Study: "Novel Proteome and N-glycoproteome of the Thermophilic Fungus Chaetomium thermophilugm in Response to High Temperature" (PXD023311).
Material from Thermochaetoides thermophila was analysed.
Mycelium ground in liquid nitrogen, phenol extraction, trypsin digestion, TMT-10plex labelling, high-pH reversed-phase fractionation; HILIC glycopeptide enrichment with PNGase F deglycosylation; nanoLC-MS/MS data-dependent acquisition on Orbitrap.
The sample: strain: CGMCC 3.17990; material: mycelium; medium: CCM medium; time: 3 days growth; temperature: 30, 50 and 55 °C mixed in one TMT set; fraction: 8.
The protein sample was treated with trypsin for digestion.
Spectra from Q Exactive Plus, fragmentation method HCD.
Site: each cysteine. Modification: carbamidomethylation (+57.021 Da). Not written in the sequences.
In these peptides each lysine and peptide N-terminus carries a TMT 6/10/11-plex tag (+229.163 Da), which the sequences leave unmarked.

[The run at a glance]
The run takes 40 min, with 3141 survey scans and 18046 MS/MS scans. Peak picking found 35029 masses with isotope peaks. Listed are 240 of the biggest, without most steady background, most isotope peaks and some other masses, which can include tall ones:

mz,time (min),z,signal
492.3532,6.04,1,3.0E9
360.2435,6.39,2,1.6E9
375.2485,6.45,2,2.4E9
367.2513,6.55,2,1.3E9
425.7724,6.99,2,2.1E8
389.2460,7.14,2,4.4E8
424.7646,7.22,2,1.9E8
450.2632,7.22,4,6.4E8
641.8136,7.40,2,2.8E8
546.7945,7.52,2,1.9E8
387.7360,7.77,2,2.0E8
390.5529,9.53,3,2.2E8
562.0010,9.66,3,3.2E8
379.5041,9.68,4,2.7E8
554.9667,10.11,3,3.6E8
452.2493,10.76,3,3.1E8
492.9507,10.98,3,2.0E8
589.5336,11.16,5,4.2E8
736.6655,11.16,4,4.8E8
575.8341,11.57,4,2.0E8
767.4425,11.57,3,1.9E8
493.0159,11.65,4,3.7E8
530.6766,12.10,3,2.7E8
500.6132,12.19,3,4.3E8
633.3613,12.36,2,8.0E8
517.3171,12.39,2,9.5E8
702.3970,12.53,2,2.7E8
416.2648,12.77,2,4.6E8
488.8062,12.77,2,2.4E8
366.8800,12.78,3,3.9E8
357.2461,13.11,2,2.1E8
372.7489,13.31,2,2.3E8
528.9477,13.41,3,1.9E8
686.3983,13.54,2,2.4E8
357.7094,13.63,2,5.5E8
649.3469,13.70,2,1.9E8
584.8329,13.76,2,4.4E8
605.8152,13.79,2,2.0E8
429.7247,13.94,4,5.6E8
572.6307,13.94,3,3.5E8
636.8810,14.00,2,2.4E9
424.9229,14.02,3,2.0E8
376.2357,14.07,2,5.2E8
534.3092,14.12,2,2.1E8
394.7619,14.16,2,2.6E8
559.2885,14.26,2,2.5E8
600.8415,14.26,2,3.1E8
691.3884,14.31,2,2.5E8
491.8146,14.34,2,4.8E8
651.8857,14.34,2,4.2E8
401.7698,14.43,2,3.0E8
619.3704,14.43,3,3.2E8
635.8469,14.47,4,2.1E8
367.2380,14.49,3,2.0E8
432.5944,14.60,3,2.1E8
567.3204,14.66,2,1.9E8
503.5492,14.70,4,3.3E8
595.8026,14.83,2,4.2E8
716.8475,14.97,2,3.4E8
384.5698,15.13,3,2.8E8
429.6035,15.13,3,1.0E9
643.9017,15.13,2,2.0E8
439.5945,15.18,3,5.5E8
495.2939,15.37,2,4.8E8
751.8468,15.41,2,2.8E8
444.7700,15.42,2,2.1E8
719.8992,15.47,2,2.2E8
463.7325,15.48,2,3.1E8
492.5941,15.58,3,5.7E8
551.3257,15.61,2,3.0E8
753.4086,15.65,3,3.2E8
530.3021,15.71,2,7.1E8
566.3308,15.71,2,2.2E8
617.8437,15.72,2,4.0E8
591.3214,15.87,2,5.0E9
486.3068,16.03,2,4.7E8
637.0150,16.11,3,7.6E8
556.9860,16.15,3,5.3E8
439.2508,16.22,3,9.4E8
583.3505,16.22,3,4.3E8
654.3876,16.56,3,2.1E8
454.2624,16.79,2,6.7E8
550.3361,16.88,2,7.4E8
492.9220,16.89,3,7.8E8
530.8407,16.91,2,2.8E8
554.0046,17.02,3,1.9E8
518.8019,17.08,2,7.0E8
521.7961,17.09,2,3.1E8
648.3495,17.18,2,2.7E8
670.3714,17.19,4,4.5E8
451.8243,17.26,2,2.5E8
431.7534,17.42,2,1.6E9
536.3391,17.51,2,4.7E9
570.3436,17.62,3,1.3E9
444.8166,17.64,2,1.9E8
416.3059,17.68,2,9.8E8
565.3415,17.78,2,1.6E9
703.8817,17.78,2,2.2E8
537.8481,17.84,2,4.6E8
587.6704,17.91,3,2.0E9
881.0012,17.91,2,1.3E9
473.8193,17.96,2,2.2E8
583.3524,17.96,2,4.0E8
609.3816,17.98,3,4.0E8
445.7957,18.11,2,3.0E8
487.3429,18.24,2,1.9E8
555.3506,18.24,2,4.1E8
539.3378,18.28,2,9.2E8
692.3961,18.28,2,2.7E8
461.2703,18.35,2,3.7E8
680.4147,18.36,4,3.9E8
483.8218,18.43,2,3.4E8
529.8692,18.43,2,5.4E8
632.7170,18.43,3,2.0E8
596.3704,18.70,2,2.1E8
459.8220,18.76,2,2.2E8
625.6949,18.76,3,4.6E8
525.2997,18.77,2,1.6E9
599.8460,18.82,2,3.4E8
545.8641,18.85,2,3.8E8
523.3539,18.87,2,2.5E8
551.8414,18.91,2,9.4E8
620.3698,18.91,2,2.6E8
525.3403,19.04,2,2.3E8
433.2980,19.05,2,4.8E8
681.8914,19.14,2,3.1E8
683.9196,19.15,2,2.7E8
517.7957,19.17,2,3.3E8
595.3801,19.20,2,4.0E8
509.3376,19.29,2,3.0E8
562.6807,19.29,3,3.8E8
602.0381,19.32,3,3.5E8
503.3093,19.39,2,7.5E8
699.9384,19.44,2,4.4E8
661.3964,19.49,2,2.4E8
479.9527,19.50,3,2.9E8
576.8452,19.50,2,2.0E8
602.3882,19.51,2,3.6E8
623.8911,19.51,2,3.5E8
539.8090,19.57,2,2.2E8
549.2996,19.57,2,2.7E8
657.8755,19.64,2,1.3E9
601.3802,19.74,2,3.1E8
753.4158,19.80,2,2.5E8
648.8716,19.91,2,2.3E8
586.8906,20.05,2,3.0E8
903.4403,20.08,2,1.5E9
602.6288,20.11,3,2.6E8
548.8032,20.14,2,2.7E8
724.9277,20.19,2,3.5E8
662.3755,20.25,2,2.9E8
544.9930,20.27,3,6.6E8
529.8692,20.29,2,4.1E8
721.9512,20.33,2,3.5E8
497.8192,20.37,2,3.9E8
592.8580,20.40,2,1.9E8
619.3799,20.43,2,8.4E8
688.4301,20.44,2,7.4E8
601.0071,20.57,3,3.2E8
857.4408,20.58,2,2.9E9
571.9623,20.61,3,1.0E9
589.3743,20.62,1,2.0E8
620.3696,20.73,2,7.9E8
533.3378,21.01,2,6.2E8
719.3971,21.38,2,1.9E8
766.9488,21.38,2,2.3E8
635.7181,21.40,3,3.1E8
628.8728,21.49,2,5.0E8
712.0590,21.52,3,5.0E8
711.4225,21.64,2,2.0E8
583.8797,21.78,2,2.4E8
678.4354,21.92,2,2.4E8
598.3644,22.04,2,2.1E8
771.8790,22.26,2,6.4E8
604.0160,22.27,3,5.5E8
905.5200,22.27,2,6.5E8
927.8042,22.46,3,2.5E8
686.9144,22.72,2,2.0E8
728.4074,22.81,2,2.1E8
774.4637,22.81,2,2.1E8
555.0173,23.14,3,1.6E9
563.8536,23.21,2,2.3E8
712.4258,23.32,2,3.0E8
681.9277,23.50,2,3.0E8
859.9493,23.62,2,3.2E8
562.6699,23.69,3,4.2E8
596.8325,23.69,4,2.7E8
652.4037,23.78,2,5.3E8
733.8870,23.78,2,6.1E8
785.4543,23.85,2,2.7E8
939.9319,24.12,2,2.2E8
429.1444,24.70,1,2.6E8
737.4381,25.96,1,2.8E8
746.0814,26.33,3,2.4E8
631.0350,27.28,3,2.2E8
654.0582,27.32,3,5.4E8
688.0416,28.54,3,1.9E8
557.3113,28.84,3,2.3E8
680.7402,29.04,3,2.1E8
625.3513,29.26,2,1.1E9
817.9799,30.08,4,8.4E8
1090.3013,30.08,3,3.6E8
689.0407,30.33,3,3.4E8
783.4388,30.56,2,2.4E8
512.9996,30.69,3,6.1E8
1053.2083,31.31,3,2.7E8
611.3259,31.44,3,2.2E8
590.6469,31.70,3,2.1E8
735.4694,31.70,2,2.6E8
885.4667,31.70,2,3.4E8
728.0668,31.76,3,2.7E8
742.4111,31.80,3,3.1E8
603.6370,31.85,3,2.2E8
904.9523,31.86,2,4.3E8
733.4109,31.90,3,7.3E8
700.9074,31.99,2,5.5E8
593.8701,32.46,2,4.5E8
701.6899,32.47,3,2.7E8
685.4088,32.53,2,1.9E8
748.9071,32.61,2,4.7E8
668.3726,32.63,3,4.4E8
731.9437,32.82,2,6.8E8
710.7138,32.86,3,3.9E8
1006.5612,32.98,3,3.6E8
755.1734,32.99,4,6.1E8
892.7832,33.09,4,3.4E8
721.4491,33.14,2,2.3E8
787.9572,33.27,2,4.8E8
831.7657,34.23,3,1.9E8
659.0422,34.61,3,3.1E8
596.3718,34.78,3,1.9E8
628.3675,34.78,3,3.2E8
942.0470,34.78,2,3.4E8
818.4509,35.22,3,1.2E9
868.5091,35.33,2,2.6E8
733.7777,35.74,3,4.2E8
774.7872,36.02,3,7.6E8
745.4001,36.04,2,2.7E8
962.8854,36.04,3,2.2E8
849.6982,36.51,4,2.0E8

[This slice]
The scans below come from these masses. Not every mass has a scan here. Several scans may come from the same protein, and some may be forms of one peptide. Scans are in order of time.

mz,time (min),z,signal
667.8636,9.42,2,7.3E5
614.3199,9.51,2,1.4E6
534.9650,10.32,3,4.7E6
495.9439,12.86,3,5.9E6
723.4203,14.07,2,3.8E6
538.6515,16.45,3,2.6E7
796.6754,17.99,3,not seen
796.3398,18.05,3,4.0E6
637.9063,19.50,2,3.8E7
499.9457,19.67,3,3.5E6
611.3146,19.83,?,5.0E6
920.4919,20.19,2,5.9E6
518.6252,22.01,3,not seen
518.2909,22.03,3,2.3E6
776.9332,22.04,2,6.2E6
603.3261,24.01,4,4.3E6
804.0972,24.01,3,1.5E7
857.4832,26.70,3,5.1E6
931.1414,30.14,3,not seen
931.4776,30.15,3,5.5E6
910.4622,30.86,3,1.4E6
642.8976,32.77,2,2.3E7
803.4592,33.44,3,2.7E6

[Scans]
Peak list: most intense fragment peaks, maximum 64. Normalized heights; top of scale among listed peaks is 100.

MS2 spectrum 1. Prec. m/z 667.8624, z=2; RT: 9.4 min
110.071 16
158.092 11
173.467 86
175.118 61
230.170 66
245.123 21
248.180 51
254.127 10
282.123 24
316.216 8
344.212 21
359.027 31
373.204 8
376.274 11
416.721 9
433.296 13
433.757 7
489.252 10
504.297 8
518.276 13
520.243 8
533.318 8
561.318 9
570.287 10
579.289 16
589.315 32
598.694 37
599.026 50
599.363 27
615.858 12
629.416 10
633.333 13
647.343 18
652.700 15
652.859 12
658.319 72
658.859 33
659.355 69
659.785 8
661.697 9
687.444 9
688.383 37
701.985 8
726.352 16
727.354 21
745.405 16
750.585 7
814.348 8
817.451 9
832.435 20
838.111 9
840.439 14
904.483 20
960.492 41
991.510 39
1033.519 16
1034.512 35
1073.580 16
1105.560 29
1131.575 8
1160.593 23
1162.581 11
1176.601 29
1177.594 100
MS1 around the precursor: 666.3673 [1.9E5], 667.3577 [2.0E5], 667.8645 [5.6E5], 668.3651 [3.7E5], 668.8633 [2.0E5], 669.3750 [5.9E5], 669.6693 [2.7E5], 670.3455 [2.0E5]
Best match: NSSAVGSQISR (very high)
Marked peaks: 158.09 = y1-NH3 | 175.12 = y1 | 230.17 = whole tag | 245.12 = y2-NH3 | 316.22 = a1 | 344.21 = b1 | 518.28 = b3 | 561.32 = a4 | 589.32 = b4 | 647.34 = y6 | 658.86 = precursor-H2O^2 | 659.36 = precursor-NH3^2 | 688.38 = b5 | 745.41 = b6 | 817.45 = y8 | 832.44 = b7 | 904.48 = y9 | 960.49 = b8 | 991.51 = y10 | 1073.58 = b9

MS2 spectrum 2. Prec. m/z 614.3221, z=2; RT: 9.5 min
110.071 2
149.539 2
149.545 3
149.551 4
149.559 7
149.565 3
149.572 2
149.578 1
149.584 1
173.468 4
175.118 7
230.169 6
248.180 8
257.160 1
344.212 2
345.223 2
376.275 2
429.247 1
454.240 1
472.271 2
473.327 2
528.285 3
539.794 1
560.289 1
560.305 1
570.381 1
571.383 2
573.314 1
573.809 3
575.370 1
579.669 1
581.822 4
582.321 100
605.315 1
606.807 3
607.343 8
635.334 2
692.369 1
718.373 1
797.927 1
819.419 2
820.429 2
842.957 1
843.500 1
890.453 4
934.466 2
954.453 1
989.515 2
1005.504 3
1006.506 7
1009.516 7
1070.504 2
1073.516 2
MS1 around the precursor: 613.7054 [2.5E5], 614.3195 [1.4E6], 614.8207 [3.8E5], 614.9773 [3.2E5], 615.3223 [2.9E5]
Best match: NQYM[Oxidation]TAVR (high)
Marked peaks: 175.12 = y1 | 230.17 = whole tag | 257.16 = y2-NH3 | 344.21 = b1 | 345.22 = y3 | 429.25 = y4-NH3 | 472.27 = b2 | 582.32 = precursor-CH4SO^2 | 605.32 = precursor-H2O^2 | 607.34 = a3 | 635.33 = b3 | 692.37 = y6-CH4SO | 718.37 = b4-CH4SO | 819.42 = b5-CH4SO | 820.43 = y7-CH4SO | 890.45 = b6-CH4SO | 954.45 = b6

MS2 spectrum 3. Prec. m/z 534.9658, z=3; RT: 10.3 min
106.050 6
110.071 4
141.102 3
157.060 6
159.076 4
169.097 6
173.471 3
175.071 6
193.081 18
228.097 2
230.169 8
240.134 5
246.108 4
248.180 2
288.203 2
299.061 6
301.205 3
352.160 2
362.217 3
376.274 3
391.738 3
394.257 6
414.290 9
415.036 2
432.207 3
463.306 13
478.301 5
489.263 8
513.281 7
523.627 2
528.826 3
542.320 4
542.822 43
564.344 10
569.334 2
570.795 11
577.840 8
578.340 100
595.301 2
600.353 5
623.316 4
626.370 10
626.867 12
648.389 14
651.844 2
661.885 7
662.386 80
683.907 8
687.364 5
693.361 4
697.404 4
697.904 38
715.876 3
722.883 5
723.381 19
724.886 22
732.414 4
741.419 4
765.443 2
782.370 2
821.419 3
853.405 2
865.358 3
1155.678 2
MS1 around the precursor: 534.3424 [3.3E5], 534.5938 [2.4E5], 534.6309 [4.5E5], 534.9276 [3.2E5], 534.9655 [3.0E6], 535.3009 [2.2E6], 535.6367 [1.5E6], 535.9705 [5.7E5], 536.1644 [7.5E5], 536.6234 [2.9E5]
Best match: ALPDRQDDSK (very high)
Marked peaks: 230.17 = whole tag | 301.21 = b1 | 376.27 = y1 | 391.74 = b5^2 | 414.29 = b2 | 463.31 = y2 | 489.26 = y6^2 | 513.28 = b7^2 | 570.80 = b8^2 | 595.30 = y8^2 | 626.37 = b4 | 651.84 = y9^2 | 693.36 = y4 | 765.44 = b5-NH3 | 821.42 = y5

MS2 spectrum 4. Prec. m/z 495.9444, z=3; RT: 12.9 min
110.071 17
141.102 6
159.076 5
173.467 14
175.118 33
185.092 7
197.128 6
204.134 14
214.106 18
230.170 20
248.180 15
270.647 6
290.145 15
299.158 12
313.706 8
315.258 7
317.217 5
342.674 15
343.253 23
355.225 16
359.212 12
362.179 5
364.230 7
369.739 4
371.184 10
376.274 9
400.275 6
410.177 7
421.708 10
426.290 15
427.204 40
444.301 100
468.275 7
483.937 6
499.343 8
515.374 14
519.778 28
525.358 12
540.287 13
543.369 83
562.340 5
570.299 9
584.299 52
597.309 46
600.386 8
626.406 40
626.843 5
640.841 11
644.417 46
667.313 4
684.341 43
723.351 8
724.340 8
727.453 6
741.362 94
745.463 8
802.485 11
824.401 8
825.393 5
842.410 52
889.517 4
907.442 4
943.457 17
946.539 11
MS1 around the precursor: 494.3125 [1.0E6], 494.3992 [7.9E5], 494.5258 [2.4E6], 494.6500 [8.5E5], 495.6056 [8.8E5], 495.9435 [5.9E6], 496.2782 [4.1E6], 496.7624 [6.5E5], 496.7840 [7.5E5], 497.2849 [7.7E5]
Best match: ITVTTGSGLHDR (very high)
Marked peaks: 110.07 = imm(H) | 159.08 = int. TG | 175.12 = y1 | 214.11 = y3^2 | 230.17 = whole tag | 270.65 = y4^2 | 290.15 = y2 | 299.16 = y5^2 | 315.26 = a1 | 342.67 = y6^2 | 343.25 = b1 | 362.18 = y7-H2O^2 | 371.18 = y7^2 | 410.18 = y3-NH3 | 421.71 = y8^2 | 426.29 = b2-H2O | 427.20 = y3 | 444.30 = b2 | 515.37 = a3 | 525.36 = b3-H2O | 540.29 = y4 | 543.37 = b3 | 597.31 = y5 | 626.41 = b4-H2O | 644.42 = b4 | 667.31 = y6-NH3 | 684.34 = y6 | 723.35 = y7-H2O | 724.34 = y7-NH3 | 727.45 = b5-H2O | 741.36 = y7 | 745.46 = b5 | 802.49 = b6 | 824.40 = y8-H2O | 842.41 = y8 | 889.52 = b7 | 943.46 = y9 | 946.54 = b8

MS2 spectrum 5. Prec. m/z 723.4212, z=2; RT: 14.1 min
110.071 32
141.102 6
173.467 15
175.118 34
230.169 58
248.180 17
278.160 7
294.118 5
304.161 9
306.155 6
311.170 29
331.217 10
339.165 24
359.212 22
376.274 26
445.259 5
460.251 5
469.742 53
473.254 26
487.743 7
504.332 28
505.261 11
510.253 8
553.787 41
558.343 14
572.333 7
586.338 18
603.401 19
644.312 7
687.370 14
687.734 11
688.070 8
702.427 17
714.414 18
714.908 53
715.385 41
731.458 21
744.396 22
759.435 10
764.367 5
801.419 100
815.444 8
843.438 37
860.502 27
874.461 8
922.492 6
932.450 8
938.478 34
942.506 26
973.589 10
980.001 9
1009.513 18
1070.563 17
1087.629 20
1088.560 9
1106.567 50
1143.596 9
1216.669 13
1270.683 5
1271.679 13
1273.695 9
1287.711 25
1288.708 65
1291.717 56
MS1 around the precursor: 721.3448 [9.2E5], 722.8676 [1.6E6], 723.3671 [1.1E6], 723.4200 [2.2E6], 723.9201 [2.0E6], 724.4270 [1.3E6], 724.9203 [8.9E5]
Best match: ENIEQVQK (very high)
Marked peaks: 230.17 = whole tag | 331.22 = a1 | 359.21 = b1 | 376.27 = y1 | 445.26 = a2 | 473.25 = b2 | 504.33 = y2 | 558.34 = a3 | 586.34 = b3 | 603.40 = y3 | 714.41 = precursor-H2O^2 | 714.91 = precursor-NH3^2 | 715.39 = b4 | 731.46 = y4 | 815.44 = a5 | 843.44 = b5 | 860.50 = y5 | 942.51 = b6 | 973.59 = y6 | 1070.56 = b7 | 1087.63 = y7

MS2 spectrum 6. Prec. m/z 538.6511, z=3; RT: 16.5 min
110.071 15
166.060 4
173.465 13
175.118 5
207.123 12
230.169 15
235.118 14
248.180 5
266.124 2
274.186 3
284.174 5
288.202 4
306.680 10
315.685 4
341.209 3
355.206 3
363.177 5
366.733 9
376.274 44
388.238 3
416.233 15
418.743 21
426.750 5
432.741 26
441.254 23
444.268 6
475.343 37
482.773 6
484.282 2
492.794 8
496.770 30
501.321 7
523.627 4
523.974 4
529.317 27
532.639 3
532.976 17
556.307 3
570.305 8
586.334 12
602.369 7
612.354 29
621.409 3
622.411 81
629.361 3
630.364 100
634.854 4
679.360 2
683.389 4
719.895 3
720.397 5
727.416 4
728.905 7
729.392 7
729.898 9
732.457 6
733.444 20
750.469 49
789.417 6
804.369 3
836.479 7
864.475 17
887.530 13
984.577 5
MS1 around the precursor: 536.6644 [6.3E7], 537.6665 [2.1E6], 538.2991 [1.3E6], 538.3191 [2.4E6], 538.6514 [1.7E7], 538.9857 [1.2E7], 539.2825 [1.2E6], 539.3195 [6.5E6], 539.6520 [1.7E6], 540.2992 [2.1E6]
Best match: GEITPHQFVK (very high)
Marked peaks: 110.07 = imm(H) | 207.12 = int. PH-CO | 230.17 = whole tag | 235.12 = int. PH | 266.12 = int. HQ | 363.18 = int. PHQ | 376.27 = y1 | 388.24 = a2 | 416.23 = b2 | 432.74 = b6^2 | 444.27 = y5^2 | 475.34 = y2 | 484.28 = y6-NH3^2 | 492.79 = y6^2 | 496.77 = b7^2 | 501.32 = a3 | 529.32 = b3 | 532.98 = precursor-NH3^3 | 570.31 = b8^2 | 602.37 = a4 | 612.35 = b4-H2O | 622.41 = y3 | 630.36 = b4 | 727.42 = b5 | 732.46 = y4-H2O | 733.44 = y4-NH3 | 750.47 = y4 | 836.48 = a6 | 864.48 = b6 | 887.53 = y5 | 984.58 = y6

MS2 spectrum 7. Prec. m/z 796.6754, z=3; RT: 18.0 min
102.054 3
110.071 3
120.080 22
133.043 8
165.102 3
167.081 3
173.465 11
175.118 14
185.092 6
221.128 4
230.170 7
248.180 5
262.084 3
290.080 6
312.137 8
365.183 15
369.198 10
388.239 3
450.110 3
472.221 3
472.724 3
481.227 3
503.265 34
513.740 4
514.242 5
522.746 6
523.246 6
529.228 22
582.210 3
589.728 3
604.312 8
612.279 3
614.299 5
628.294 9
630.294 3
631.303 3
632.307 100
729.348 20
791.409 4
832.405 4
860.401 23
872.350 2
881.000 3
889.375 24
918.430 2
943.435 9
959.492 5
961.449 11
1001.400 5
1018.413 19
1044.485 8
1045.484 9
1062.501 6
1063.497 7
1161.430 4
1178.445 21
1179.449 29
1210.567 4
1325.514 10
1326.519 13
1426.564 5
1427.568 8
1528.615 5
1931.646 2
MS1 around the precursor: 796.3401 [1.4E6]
Best match: SADEPMTTFCECTVCGHR as its M+1 isotope (very high)
Marked peaks: 102.05 = imm(E) | 110.07 = imm(H) | 120.08 = imm(F) | 133.04 = imm(C(cam)) | 175.12 = y1 | 230.17 = whole tag | 262.08 = int. CT | 290.08 = int. CE | 369.20 = y3 | 388.24 = b2 | 450.11 = int. CEC | 503.27 = b3 | 529.23 = y4 | 589.73 = y9^2 | 604.31 = a4 | 614.30 = b4-H2O | 628.29 = y5 | 632.31 = b4 | 832.41 = a6 | 860.40 = b6 | 872.35 = y7-NH3 | 889.38 = y7 | 943.44 = b7-H2O | 961.45 = b7 | 1018.41 = y8 | 1044.49 = b8-H2O | 1045.48 = b8-H2O+i | 1062.50 = b8 | 1063.50 = b8+i | 1161.43 = y9-NH3 | 1178.45 = y9 | 1179.45 = y9+i | 1325.51 = y10 | 1326.52 = y10+i | 1426.56 = y11 | 1427.57 = y11+i

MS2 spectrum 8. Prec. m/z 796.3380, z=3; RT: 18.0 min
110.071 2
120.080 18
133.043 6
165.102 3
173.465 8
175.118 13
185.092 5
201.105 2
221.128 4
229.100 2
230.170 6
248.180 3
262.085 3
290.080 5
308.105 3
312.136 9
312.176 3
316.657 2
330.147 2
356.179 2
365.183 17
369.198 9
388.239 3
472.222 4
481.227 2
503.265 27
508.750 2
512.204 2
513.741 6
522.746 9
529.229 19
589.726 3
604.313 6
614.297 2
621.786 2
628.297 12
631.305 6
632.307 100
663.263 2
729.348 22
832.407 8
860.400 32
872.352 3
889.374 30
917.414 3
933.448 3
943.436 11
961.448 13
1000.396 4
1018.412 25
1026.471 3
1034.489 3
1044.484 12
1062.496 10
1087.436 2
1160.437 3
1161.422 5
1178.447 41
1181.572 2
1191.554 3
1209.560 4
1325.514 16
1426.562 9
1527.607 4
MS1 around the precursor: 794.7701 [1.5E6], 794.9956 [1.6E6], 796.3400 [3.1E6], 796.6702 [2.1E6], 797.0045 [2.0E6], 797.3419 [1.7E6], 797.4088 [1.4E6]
Best match: SADEPMTTFCECTVCGHR (very high)
Marked peaks: 110.07 = imm(H) | 120.08 = imm(F) | 133.04 = imm(C(cam)) | 175.12 = y1 | 201.11 = int. PM-CO | 229.10 = int. PM | 230.17 = whole tag | 262.09 = int. CT | 290.08 = int. CE | 308.11 = int. FC | 312.14 = int. PMT-H2O | 312.18 = y2 | 330.15 = int. PMT | 369.20 = y3 | 388.24 = b2 | 503.27 = b3 | 512.20 = y4-NH3 | 529.23 = y4 | 589.73 = y9^2 | 604.31 = a4 | 614.30 = b4-H2O | 628.30 = y5 | 632.31 = b4 | 663.26 = y10^2 | 832.41 = a6 | 860.40 = b6 | 872.35 = y7-NH3 | 889.37 = y7 | 933.45 = a7 | 943.44 = b7-H2O | 961.45 = b7 | 1000.40 = y16^2 | 1018.41 = y8 | 1044.48 = b8-H2O | 1062.50 = b8 | 1160.44 = y9-H2O | 1161.42 = y9-NH3 | 1178.45 = y9 | 1181.57 = a9 | 1191.55 = b9-H2O | 1209.56 = b9 | 1325.51 = y10 | 1426.56 = y11 | 1527.61 = y12

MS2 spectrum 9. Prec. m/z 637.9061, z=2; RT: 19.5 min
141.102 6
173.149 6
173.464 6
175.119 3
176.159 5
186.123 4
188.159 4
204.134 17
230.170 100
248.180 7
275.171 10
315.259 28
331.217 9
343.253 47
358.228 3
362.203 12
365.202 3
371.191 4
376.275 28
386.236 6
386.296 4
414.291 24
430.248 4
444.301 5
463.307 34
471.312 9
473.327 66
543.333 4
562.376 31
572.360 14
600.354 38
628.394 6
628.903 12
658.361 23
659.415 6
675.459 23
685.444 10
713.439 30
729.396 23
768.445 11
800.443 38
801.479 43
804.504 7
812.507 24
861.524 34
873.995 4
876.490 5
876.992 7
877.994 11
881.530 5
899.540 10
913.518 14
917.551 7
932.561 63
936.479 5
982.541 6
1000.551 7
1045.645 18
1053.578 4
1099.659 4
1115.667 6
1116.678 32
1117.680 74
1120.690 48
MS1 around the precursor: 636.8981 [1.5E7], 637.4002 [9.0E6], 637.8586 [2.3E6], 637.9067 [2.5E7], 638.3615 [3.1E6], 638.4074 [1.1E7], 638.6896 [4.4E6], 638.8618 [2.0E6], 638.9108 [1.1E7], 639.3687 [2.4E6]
Best match: IAGEIVSK (very high)
Marked peaks: 230.17 = whole tag | 315.26 = a1 | 343.25 = b1 | 371.19 = int. AGEI | 376.28 = y1 | 386.30 = a2 | 414.29 = b2 | 463.31 = y2 | 471.31 = b3 | 562.38 = y3 | 572.36 = a4 | 600.35 = b4 | 628.90 = precursor-H2O^2 | 675.46 = y4 | 685.44 = a5 | 713.44 = b5 | 804.50 = y5 | 812.51 = b6 | 861.52 = y6 | 881.53 = b7-H2O | 899.54 = b7 | 932.56 = y7

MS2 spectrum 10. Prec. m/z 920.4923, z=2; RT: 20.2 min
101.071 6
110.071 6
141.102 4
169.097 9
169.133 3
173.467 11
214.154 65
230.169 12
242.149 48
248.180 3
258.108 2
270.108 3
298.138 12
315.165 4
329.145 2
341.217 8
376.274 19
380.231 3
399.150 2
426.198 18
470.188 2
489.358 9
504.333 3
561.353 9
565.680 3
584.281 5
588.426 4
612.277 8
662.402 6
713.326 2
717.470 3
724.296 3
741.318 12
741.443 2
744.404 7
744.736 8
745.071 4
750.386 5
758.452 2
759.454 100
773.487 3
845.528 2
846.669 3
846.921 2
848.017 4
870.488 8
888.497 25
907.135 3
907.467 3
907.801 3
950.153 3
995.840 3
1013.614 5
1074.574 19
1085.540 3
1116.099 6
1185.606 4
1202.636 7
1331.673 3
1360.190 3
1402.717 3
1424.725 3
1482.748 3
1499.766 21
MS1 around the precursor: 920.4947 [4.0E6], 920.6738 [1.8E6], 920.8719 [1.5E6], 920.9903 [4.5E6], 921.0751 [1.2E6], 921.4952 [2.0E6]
Best match: unknown

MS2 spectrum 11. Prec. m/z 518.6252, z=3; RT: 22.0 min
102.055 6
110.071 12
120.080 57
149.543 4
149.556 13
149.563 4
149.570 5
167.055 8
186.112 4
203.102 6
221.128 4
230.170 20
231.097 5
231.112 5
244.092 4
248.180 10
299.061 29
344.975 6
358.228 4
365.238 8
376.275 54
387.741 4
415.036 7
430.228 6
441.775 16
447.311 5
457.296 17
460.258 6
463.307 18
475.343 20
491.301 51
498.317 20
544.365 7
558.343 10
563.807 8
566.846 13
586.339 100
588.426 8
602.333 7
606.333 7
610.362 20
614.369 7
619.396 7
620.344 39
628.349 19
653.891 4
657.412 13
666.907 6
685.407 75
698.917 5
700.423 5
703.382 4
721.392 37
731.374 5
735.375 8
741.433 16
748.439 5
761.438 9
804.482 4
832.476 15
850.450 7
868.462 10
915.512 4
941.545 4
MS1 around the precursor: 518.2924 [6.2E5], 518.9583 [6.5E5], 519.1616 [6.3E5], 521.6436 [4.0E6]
Best match: AGVEVFTEDK as its M+1 isotope (very high)
Marked peaks: 102.06 = imm(E) | 120.08 = imm(F) | 203.10 = int. TE-CO | 230.17 = whole tag | 231.10 = int. TE | 358.23 = b2 | 376.28 = y1 | 457.30 = b3 | 491.30 = y2 | 558.34 = a4 | 586.34 = b4 | 602.33 = y3-H2O | 620.34 = y3 | 657.41 = a5 | 685.41 = b5 | 703.38 = y4-H2O | 721.39 = y4 | 804.48 = a6 | 832.48 = b6 | 850.45 = y5-H2O | 868.46 = y5 | 915.51 = b7-H2O

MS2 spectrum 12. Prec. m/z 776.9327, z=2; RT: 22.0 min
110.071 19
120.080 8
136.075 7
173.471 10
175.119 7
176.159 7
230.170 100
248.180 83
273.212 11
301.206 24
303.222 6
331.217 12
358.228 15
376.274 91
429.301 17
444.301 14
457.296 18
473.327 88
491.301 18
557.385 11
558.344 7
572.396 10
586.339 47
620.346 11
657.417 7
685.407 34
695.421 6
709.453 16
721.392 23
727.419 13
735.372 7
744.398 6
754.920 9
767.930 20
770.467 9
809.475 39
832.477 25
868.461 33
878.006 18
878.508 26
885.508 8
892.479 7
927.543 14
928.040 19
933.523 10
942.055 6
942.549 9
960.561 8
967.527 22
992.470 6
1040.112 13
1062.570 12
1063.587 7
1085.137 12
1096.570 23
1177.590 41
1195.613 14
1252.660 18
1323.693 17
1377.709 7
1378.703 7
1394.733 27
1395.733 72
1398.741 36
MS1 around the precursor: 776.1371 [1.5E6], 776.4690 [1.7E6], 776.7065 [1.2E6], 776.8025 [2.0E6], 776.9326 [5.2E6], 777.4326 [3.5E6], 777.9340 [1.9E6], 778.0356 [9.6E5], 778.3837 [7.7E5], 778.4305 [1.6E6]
Best match: AGVEVFTEDK (very high)
Marked peaks: 120.08 = imm(F) | 230.17 = whole tag | 273.21 = a1 | 301.21 = b1 | 358.23 = b2 | 376.27 = y1 | 429.30 = a3 | 457.30 = b3 | 491.30 = y2 | 558.34 = a4 | 586.34 = b4 | 620.35 = y3 | 685.41 = b5 | 721.39 = y4 | 767.93 = precursor-H2O^2 | 832.48 = b6 | 868.46 = y5 | 933.52 = b7 | 967.53 = y6 | 1062.57 = b8 | 1096.57 = y7 | 1177.59 = b9 | 1252.66 = y9

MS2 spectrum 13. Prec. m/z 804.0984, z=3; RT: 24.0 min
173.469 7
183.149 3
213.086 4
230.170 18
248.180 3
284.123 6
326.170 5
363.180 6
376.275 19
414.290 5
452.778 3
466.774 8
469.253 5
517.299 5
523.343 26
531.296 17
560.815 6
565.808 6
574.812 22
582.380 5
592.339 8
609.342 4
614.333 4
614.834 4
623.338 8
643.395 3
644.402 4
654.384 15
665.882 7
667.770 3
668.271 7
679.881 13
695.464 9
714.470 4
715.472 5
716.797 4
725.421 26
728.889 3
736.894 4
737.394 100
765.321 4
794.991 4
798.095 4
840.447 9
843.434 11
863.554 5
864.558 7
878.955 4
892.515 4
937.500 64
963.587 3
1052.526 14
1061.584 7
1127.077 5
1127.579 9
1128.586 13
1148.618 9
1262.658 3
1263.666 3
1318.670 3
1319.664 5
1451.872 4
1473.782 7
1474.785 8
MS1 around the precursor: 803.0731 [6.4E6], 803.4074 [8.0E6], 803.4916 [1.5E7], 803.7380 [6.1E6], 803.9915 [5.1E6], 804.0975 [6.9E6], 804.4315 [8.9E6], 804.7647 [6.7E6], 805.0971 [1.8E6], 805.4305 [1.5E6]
Best match: EKSEESPIDPDAMFK (very high)
Marked peaks: 213.09 = int. DP | 230.17 = whole tag | 284.12 = int. PDA | 326.17 = int. PID | 376.28 = y1 | 466.77 = b4^2 | 469.25 = y6^2 | 523.34 = y2 | 531.30 = b5^2 | 565.81 = b6-H2O^2 | 574.81 = b6^2 | 614.33 = b7-H2O^2 | 614.83 = b7-H2O^2+i | 623.34 = b7^2 | 654.38 = y3 | 679.88 = b8^2 | 725.42 = y4 | 737.39 = b9^2 | 798.10 = precursor-H2O^3 | 840.45 = y5 | 843.43 = b11^2 | 878.96 = b12^2 | 937.50 = y6 | 1052.53 = y7 | 1061.58 = b5 | 1148.62 = b6 | 1262.66 = y9 | 1263.67 = y9+i | 1473.78 = b9 | 1474.79 = b9+i

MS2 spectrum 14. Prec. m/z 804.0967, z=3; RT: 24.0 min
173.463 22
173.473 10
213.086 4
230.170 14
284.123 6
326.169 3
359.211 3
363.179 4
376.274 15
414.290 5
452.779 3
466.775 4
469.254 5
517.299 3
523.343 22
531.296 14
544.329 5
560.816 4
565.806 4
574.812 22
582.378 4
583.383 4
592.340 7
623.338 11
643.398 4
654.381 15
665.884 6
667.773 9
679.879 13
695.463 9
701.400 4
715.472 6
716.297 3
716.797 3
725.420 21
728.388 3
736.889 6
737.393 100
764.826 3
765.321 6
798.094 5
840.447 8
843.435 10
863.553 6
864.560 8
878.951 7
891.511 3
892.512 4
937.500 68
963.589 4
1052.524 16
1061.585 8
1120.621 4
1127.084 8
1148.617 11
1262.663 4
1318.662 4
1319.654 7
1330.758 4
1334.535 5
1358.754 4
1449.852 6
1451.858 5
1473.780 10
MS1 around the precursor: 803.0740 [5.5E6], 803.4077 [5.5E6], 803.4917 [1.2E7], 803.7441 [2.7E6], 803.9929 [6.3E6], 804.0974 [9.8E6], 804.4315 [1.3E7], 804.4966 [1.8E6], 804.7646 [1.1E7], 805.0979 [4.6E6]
The same precursor as scan 13 and at about the same time. Shared peaks include scan 13's y2, y3, y4, y5, y6, y6^2, y7 and y9.
Best match: EKSEESPIDPDAMFK (very high)
Marked peaks: 213.09 = int. DP | 230.17 = whole tag | 284.12 = int. PDA | 326.17 = int. PID | 359.21 = b1 | 376.27 = y1 | 466.78 = b4^2 | 469.25 = y6^2 | 523.34 = y2 | 531.30 = b5^2 | 565.81 = b6-H2O^2 | 574.81 = b6^2 | 623.34 = b7^2 | 654.38 = y3 | 679.88 = b8^2 | 725.42 = y4 | 728.39 = b9-H2O^2 | 737.39 = b9^2 | 798.09 = precursor-H2O^3 | 840.45 = y5 | 843.44 = b11^2 | 878.95 = b12^2 | 937.50 = y6 | 1052.52 = y7 | 1061.59 = b5 | 1120.62 = a6 | 1148.62 = b6 | 1262.66 = y9 | 1330.76 = a8 | 1358.75 = b8 | 1473.78 = b9

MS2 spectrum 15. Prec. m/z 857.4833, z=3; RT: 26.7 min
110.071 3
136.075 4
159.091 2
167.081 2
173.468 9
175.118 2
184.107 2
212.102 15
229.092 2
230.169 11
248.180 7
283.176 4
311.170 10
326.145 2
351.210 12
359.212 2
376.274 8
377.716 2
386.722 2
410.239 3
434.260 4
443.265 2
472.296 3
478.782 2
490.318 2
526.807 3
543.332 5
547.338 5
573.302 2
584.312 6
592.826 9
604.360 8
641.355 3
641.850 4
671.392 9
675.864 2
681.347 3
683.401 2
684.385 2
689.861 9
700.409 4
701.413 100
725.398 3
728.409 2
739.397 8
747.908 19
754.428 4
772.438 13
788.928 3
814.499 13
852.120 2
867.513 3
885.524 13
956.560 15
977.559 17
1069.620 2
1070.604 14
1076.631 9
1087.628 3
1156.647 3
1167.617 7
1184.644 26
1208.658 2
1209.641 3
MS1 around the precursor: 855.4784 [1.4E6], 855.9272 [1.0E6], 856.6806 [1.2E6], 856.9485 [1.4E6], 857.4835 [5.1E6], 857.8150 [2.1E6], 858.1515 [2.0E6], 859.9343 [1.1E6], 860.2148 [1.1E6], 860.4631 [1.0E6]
Best match: EIAQTLANNPNVVYLPGGNK (very high)
Marked peaks: 136.08 = imm(Y) | 184.11 = int. NP-CO | 212.10 = int. NP | 229.09 = int. NN | 230.17 = whole tag | 311.17 = int. PNV | 326.15 = int. NNP | 351.21 = y5^2 | 359.21 = b1 | 376.27 = y1 | 410.24 = int. PNVV | 472.30 = b2 | 490.32 = y2 | 543.33 = b3 | 547.34 = y3 | 573.30 = int. PNVVY | 604.36 = y4 | 671.39 = b4 | 684.39 = y5-NH3 | 701.41 = y5 | 754.43 = b5-H2O | 772.44 = b5 | 814.50 = y6 | 867.51 = b6-H2O | 885.52 = b6 | 956.56 = b7 | 977.56 = y7 | 1070.60 = b8 | 1076.63 = y8 | 1156.65 = a9 | 1167.62 = b9-NH3 | 1184.64 = b9

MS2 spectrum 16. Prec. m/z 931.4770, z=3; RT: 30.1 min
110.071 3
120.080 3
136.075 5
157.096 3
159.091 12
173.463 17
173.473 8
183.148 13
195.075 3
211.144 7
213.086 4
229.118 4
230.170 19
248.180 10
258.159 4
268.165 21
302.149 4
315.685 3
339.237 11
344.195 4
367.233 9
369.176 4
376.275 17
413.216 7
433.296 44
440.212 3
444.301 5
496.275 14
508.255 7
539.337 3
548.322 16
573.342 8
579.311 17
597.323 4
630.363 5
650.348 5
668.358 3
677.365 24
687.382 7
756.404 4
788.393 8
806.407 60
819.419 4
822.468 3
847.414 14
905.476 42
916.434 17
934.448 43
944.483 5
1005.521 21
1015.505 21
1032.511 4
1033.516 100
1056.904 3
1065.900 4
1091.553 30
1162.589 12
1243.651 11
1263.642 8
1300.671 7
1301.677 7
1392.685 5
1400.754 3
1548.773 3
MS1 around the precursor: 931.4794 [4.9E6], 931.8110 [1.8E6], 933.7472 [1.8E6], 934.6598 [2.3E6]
Best match: TLEGGCSVPIGVETAWVEEDGK as its M+1 isotope (very high)
Marked peaks: 157.10 = int. GV | 159.09 = imm(W) | 183.15 = int. PI-CO | 211.14 = int. PI | 229.12 = int. VE | 230.17 = whole tag | 268.17 = int. PIG | 367.23 = int. VPIG | 376.28 = y1 | 433.30 = y2 | 444.30 = b2 | 496.28 = int. PIGVE | 548.32 = y3 | 573.34 = b3 | 597.32 = int. PIGVET | 630.36 = b4 | 677.37 = y4 | 687.38 = b5 | 788.39 = y5-H2O | 806.41 = y5 | 819.42 = a6 | 847.41 = b6 | 905.48 = y6 | 916.43 = b7-H2O | 934.45 = b7 | 1005.52 = a8 | 1015.51 = b8-H2O | 1033.52 = b8 | 1091.55 = y7 | 1162.59 = y8 | 1243.65 = b10 | 1263.64 = y9 | 1300.67 = b11 | 1301.68 = b11+i | 1392.69 = y10 | 1548.77 = y12

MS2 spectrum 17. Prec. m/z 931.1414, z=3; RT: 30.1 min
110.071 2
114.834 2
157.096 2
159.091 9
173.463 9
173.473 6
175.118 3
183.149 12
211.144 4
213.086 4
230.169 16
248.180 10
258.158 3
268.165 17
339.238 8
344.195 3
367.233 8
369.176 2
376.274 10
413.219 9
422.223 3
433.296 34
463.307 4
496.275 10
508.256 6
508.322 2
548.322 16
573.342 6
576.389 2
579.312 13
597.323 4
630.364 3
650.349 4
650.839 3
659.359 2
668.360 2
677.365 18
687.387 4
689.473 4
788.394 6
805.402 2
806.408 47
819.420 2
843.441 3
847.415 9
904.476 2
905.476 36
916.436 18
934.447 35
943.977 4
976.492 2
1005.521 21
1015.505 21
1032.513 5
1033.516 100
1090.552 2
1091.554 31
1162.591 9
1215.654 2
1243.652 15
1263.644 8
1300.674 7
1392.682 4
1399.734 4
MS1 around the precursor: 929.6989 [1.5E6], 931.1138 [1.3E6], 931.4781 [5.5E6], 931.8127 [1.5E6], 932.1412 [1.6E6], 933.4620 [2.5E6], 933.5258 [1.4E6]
Best match: TLEGGCSVPIGVETAWVEEDGK (very high)
Marked peaks: 157.10 = int. GV | 159.09 = imm(W) | 183.15 = int. PI-CO | 211.14 = int. PI | 230.17 = whole tag | 268.17 = int. PIG | 367.23 = int. VPIG | 376.27 = y1 | 433.30 = y2 | 496.28 = int. PIGVE | 548.32 = y3 | 573.34 = b3 | 597.32 = int. PIGVET | 630.36 = b4 | 659.36 = y4-H2O | 677.37 = y4 | 687.39 = b5 | 788.39 = y5-H2O | 806.41 = y5 | 819.42 = a6 | 847.42 = b6 | 905.48 = y6 | 916.44 = b7-H2O | 934.45 = b7 | 1005.52 = a8 | 1015.51 = b8-H2O | 1033.52 = b8 | 1091.55 = y7 | 1162.59 = y8 | 1215.65 = a10 | 1243.65 = b10 | 1263.64 = y9 | 1300.67 = b11 | 1392.68 = y10 | 1399.73 = b12

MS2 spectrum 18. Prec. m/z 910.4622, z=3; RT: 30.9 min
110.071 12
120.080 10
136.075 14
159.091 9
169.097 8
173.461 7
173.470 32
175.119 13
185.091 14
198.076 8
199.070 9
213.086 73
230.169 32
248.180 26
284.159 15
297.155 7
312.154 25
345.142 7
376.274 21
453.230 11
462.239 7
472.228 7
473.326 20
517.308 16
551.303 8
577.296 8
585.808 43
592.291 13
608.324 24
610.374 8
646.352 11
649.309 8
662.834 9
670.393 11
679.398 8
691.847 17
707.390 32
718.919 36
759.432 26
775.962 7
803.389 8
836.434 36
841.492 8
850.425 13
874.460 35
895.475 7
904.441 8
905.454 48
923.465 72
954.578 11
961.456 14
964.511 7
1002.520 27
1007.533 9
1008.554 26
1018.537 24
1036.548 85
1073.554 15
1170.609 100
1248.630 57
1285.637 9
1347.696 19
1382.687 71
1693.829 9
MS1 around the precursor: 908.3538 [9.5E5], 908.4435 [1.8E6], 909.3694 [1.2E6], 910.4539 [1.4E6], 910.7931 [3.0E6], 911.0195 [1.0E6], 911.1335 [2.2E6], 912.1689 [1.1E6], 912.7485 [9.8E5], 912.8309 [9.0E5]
Best match: YGTGVESLPDVPDPAQDLETQLR (very high)
Marked peaks: 136.08 = imm(Y) | 169.10 = int. PA | 175.12 = y1 | 185.09 = int. PD-CO | 213.09 = int. PD | 230.17 = whole tag | 297.16 = int. PAQ | 312.15 = int. PDV | 517.31 = y4 | 551.30 = b3 | 577.30 = y10-NH3^2 | 585.81 = y10^2 | 608.32 = b4 | 646.35 = y5 | 679.40 = a5 | 691.85 = y12^2 | 707.39 = b5 | 759.43 = y6 | 836.43 = b6 | 874.46 = y7 | 895.48 = a7 | 905.45 = b7-H2O | 923.47 = b7 | 1002.52 = y8 | 1008.55 = a8 | 1018.54 = b8-H2O | 1036.55 = b8 | 1073.55 = y9 | 1170.61 = y10 | 1248.63 = b10 | 1285.64 = y11 | 1347.70 = b11 | 1382.69 = y12 | 1693.83 = y15

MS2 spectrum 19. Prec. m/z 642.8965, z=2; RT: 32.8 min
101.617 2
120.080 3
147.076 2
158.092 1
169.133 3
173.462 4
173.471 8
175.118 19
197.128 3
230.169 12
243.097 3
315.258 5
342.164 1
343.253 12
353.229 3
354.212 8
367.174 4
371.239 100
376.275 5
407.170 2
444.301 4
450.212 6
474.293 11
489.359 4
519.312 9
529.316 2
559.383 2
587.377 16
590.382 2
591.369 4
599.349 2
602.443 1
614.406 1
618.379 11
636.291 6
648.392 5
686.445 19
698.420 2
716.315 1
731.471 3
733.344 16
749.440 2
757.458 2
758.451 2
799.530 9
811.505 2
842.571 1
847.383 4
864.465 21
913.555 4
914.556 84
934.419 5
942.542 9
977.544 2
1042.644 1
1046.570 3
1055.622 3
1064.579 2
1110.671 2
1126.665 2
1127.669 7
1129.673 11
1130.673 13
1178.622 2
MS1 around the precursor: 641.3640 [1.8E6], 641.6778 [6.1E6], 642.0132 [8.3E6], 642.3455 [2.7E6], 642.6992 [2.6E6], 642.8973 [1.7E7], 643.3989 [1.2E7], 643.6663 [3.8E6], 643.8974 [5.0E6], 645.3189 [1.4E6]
Best match: LMLVLDPVR (very high)
Marked peaks: 158.09 = y1-NH3 | 169.13 = int. PV-CO | 175.12 = y1 | 197.13 = int. PV | 230.17 = whole tag | 315.26 = a1 | 343.25 = b1 | 353.23 = y3-H2O | 354.21 = y3-NH3 | 371.24 = y3 | 474.29 = b2 | 559.38 = a3 | 587.38 = b3 | 599.35 = y5 | 686.45 = b4 | 698.42 = y6 | 799.53 = b5 | 811.51 = y7 | 914.56 = b6 | 942.54 = y8 | 1110.67 = b8

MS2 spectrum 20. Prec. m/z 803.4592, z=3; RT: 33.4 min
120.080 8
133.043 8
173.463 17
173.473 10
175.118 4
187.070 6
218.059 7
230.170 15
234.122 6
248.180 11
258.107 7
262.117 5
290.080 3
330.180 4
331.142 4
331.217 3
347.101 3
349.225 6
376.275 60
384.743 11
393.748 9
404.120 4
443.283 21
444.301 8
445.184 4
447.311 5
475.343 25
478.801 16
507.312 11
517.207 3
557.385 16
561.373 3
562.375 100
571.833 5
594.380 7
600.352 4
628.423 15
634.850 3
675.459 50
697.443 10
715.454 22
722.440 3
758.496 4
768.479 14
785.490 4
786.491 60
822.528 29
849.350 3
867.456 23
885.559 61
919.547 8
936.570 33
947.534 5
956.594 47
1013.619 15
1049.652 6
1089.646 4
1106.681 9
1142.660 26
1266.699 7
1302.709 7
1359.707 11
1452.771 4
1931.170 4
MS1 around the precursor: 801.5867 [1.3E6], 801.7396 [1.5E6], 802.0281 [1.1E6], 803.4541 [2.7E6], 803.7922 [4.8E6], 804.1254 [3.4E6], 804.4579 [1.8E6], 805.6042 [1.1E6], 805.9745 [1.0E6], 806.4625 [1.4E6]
Best match: TLLASAVAGECGLNFISVK (very high)
Marked peaks: 120.08 = imm(F) | 133.04 = imm(C(cam)) | 187.07 = int. GE | 218.06 = int. CG | 230.17 = whole tag | 234.12 = int. NF-CO | 258.11 = int. AGE | 262.12 = int. NF | 290.08 = int. EC | 331.14 = int. CGL | 331.22 = b1 | 347.10 = int. GEC | 376.28 = y1 | 404.12 = int. GECG | 444.30 = b2 | 445.18 = int. CGLN | 475.34 = y2 | 557.39 = b3 | 562.38 = y3 | 628.42 = b4 | 675.46 = y4 | 697.44 = b5-H2O | 715.45 = b5 | 758.50 = a6 | 768.48 = b6-H2O | 786.49 = b6 | 822.53 = y5 | 885.56 = b7 | 919.55 = y6-NH3 | 936.57 = y6 | 956.59 = b8 | 1013.62 = b9 | 1049.65 = y7 | 1089.65 = y8-NH3 | 1106.68 = y8 | 1142.66 = b10 | 1266.70 = y9 | 1359.71 = b12 | 1452.77 = y11

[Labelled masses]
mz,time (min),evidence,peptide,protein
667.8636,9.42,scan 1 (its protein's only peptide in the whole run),NSSAVGSQISR,DUF7357 domain-containing protein (G0SAE4) (rests on one peptide)
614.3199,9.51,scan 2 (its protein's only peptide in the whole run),NQYM[Oxidation]TAVR,Tetratricopeptide repeat and J domain-containing co-chaperone DNJ1 (G0SAZ2) (rests on one peptide)
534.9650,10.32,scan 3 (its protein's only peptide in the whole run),ALPDRQDDSK,2-dehydropantoate 2-reductase (G0SAQ8) (rests on one peptide)
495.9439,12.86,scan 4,ITVTTGSGLHDR,D-isomer specific 2-hydroxyacid dehydrogenase NAD-binding domain-containing protein (G0SEP8)
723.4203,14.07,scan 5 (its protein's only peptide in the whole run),ENIEQVQK,D-lactate dehydrogenase (cytochrome) (G0S1A7) (rests on one peptide)
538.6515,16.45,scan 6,GEITPHQFVK,Putative transcription elongation factor (G0SF55)
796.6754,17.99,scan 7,SADEPMTTFCECTVCGHR as its M+1 isotope,Putative transcription elongation factor (G0SF55)
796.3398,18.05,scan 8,SADEPMTTFCECTVCGHR,Putative transcription elongation factor (G0SF55)
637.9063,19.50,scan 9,IAGEIVSK,Putative transcription elongation factor (G0SF55)
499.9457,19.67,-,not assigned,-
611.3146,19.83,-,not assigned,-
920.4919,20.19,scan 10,not assigned,-
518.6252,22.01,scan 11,AGVEVFTEDK as its M+1 isotope,D-isomer specific 2-hydroxyacid dehydrogenase NAD-binding domain-containing protein (G0SEP8)
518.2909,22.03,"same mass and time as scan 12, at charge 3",AGVEVFTEDK,D-isomer specific 2-hydroxyacid dehydrogenase NAD-binding domain-containing protein (G0SEP8)
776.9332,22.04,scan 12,AGVEVFTEDK,D-isomer specific 2-hydroxyacid dehydrogenase NAD-binding domain-containing protein (G0SEP8)
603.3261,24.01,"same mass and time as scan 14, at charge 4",EKSEESPIDPDAMFK,glutamine--tRNA ligase (G0S470)
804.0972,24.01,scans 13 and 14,EKSEESPIDPDAMFK,glutamine--tRNA ligase (G0S470)
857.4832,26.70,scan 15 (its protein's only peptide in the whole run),EIAQTLANNPNVVYLPGGNK,Prohibitin (G0SEE1) (rests on one peptide)
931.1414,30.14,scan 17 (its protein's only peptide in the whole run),TLEGGCSVPIGVETAWVEEDGK,Porphobilinogen deaminase (G0S786) (rests on one peptide)
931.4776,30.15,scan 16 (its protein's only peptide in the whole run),TLEGGCSVPIGVETAWVEEDGK as its M+1 isotope,Porphobilinogen deaminase (G0S786) (rests on one peptide)
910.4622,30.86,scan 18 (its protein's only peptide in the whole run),YGTGVESLPDVPDPAQDLETQLR,Ubiquitin carboxyl-terminal hydrolase (G0S9W4) (rests on one peptide)
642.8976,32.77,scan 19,LMLVLDPVR,glutamine--tRNA ligase (G0S470)
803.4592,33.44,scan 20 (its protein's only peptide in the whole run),TLLASAVAGECGLNFISVK,Peroxisomal ATPase PEX1 (G0SCH3) (rests on one peptide)

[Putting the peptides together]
- Scans 4, 11 and 12: 2 peptides of D-isomer specific 2-hydroxyacid dehydrogenase NAD-binding domain-containing protein (CTHT_0064520, G0SEP8, Chaetomium thermophilum). These scans cover residues 87-98 and 185-194 of its 316 residues.
- Scans 6, 7, 8 and 9: 3 peptides of Putative transcription elongation factor (CTHT_0060860, G0SF55, Chaetomium thermophilum). These scans cover residues 70-77, 215-224 and 282-299 of its 303 residues.
- Scans 13, 14 and 19: 2 peptides of glutamine--tRNA ligase (CTHT_0030930, G0S470, Chaetomium thermophilum). These scans cover residues 83-97 and 428-436 of its 655 residues.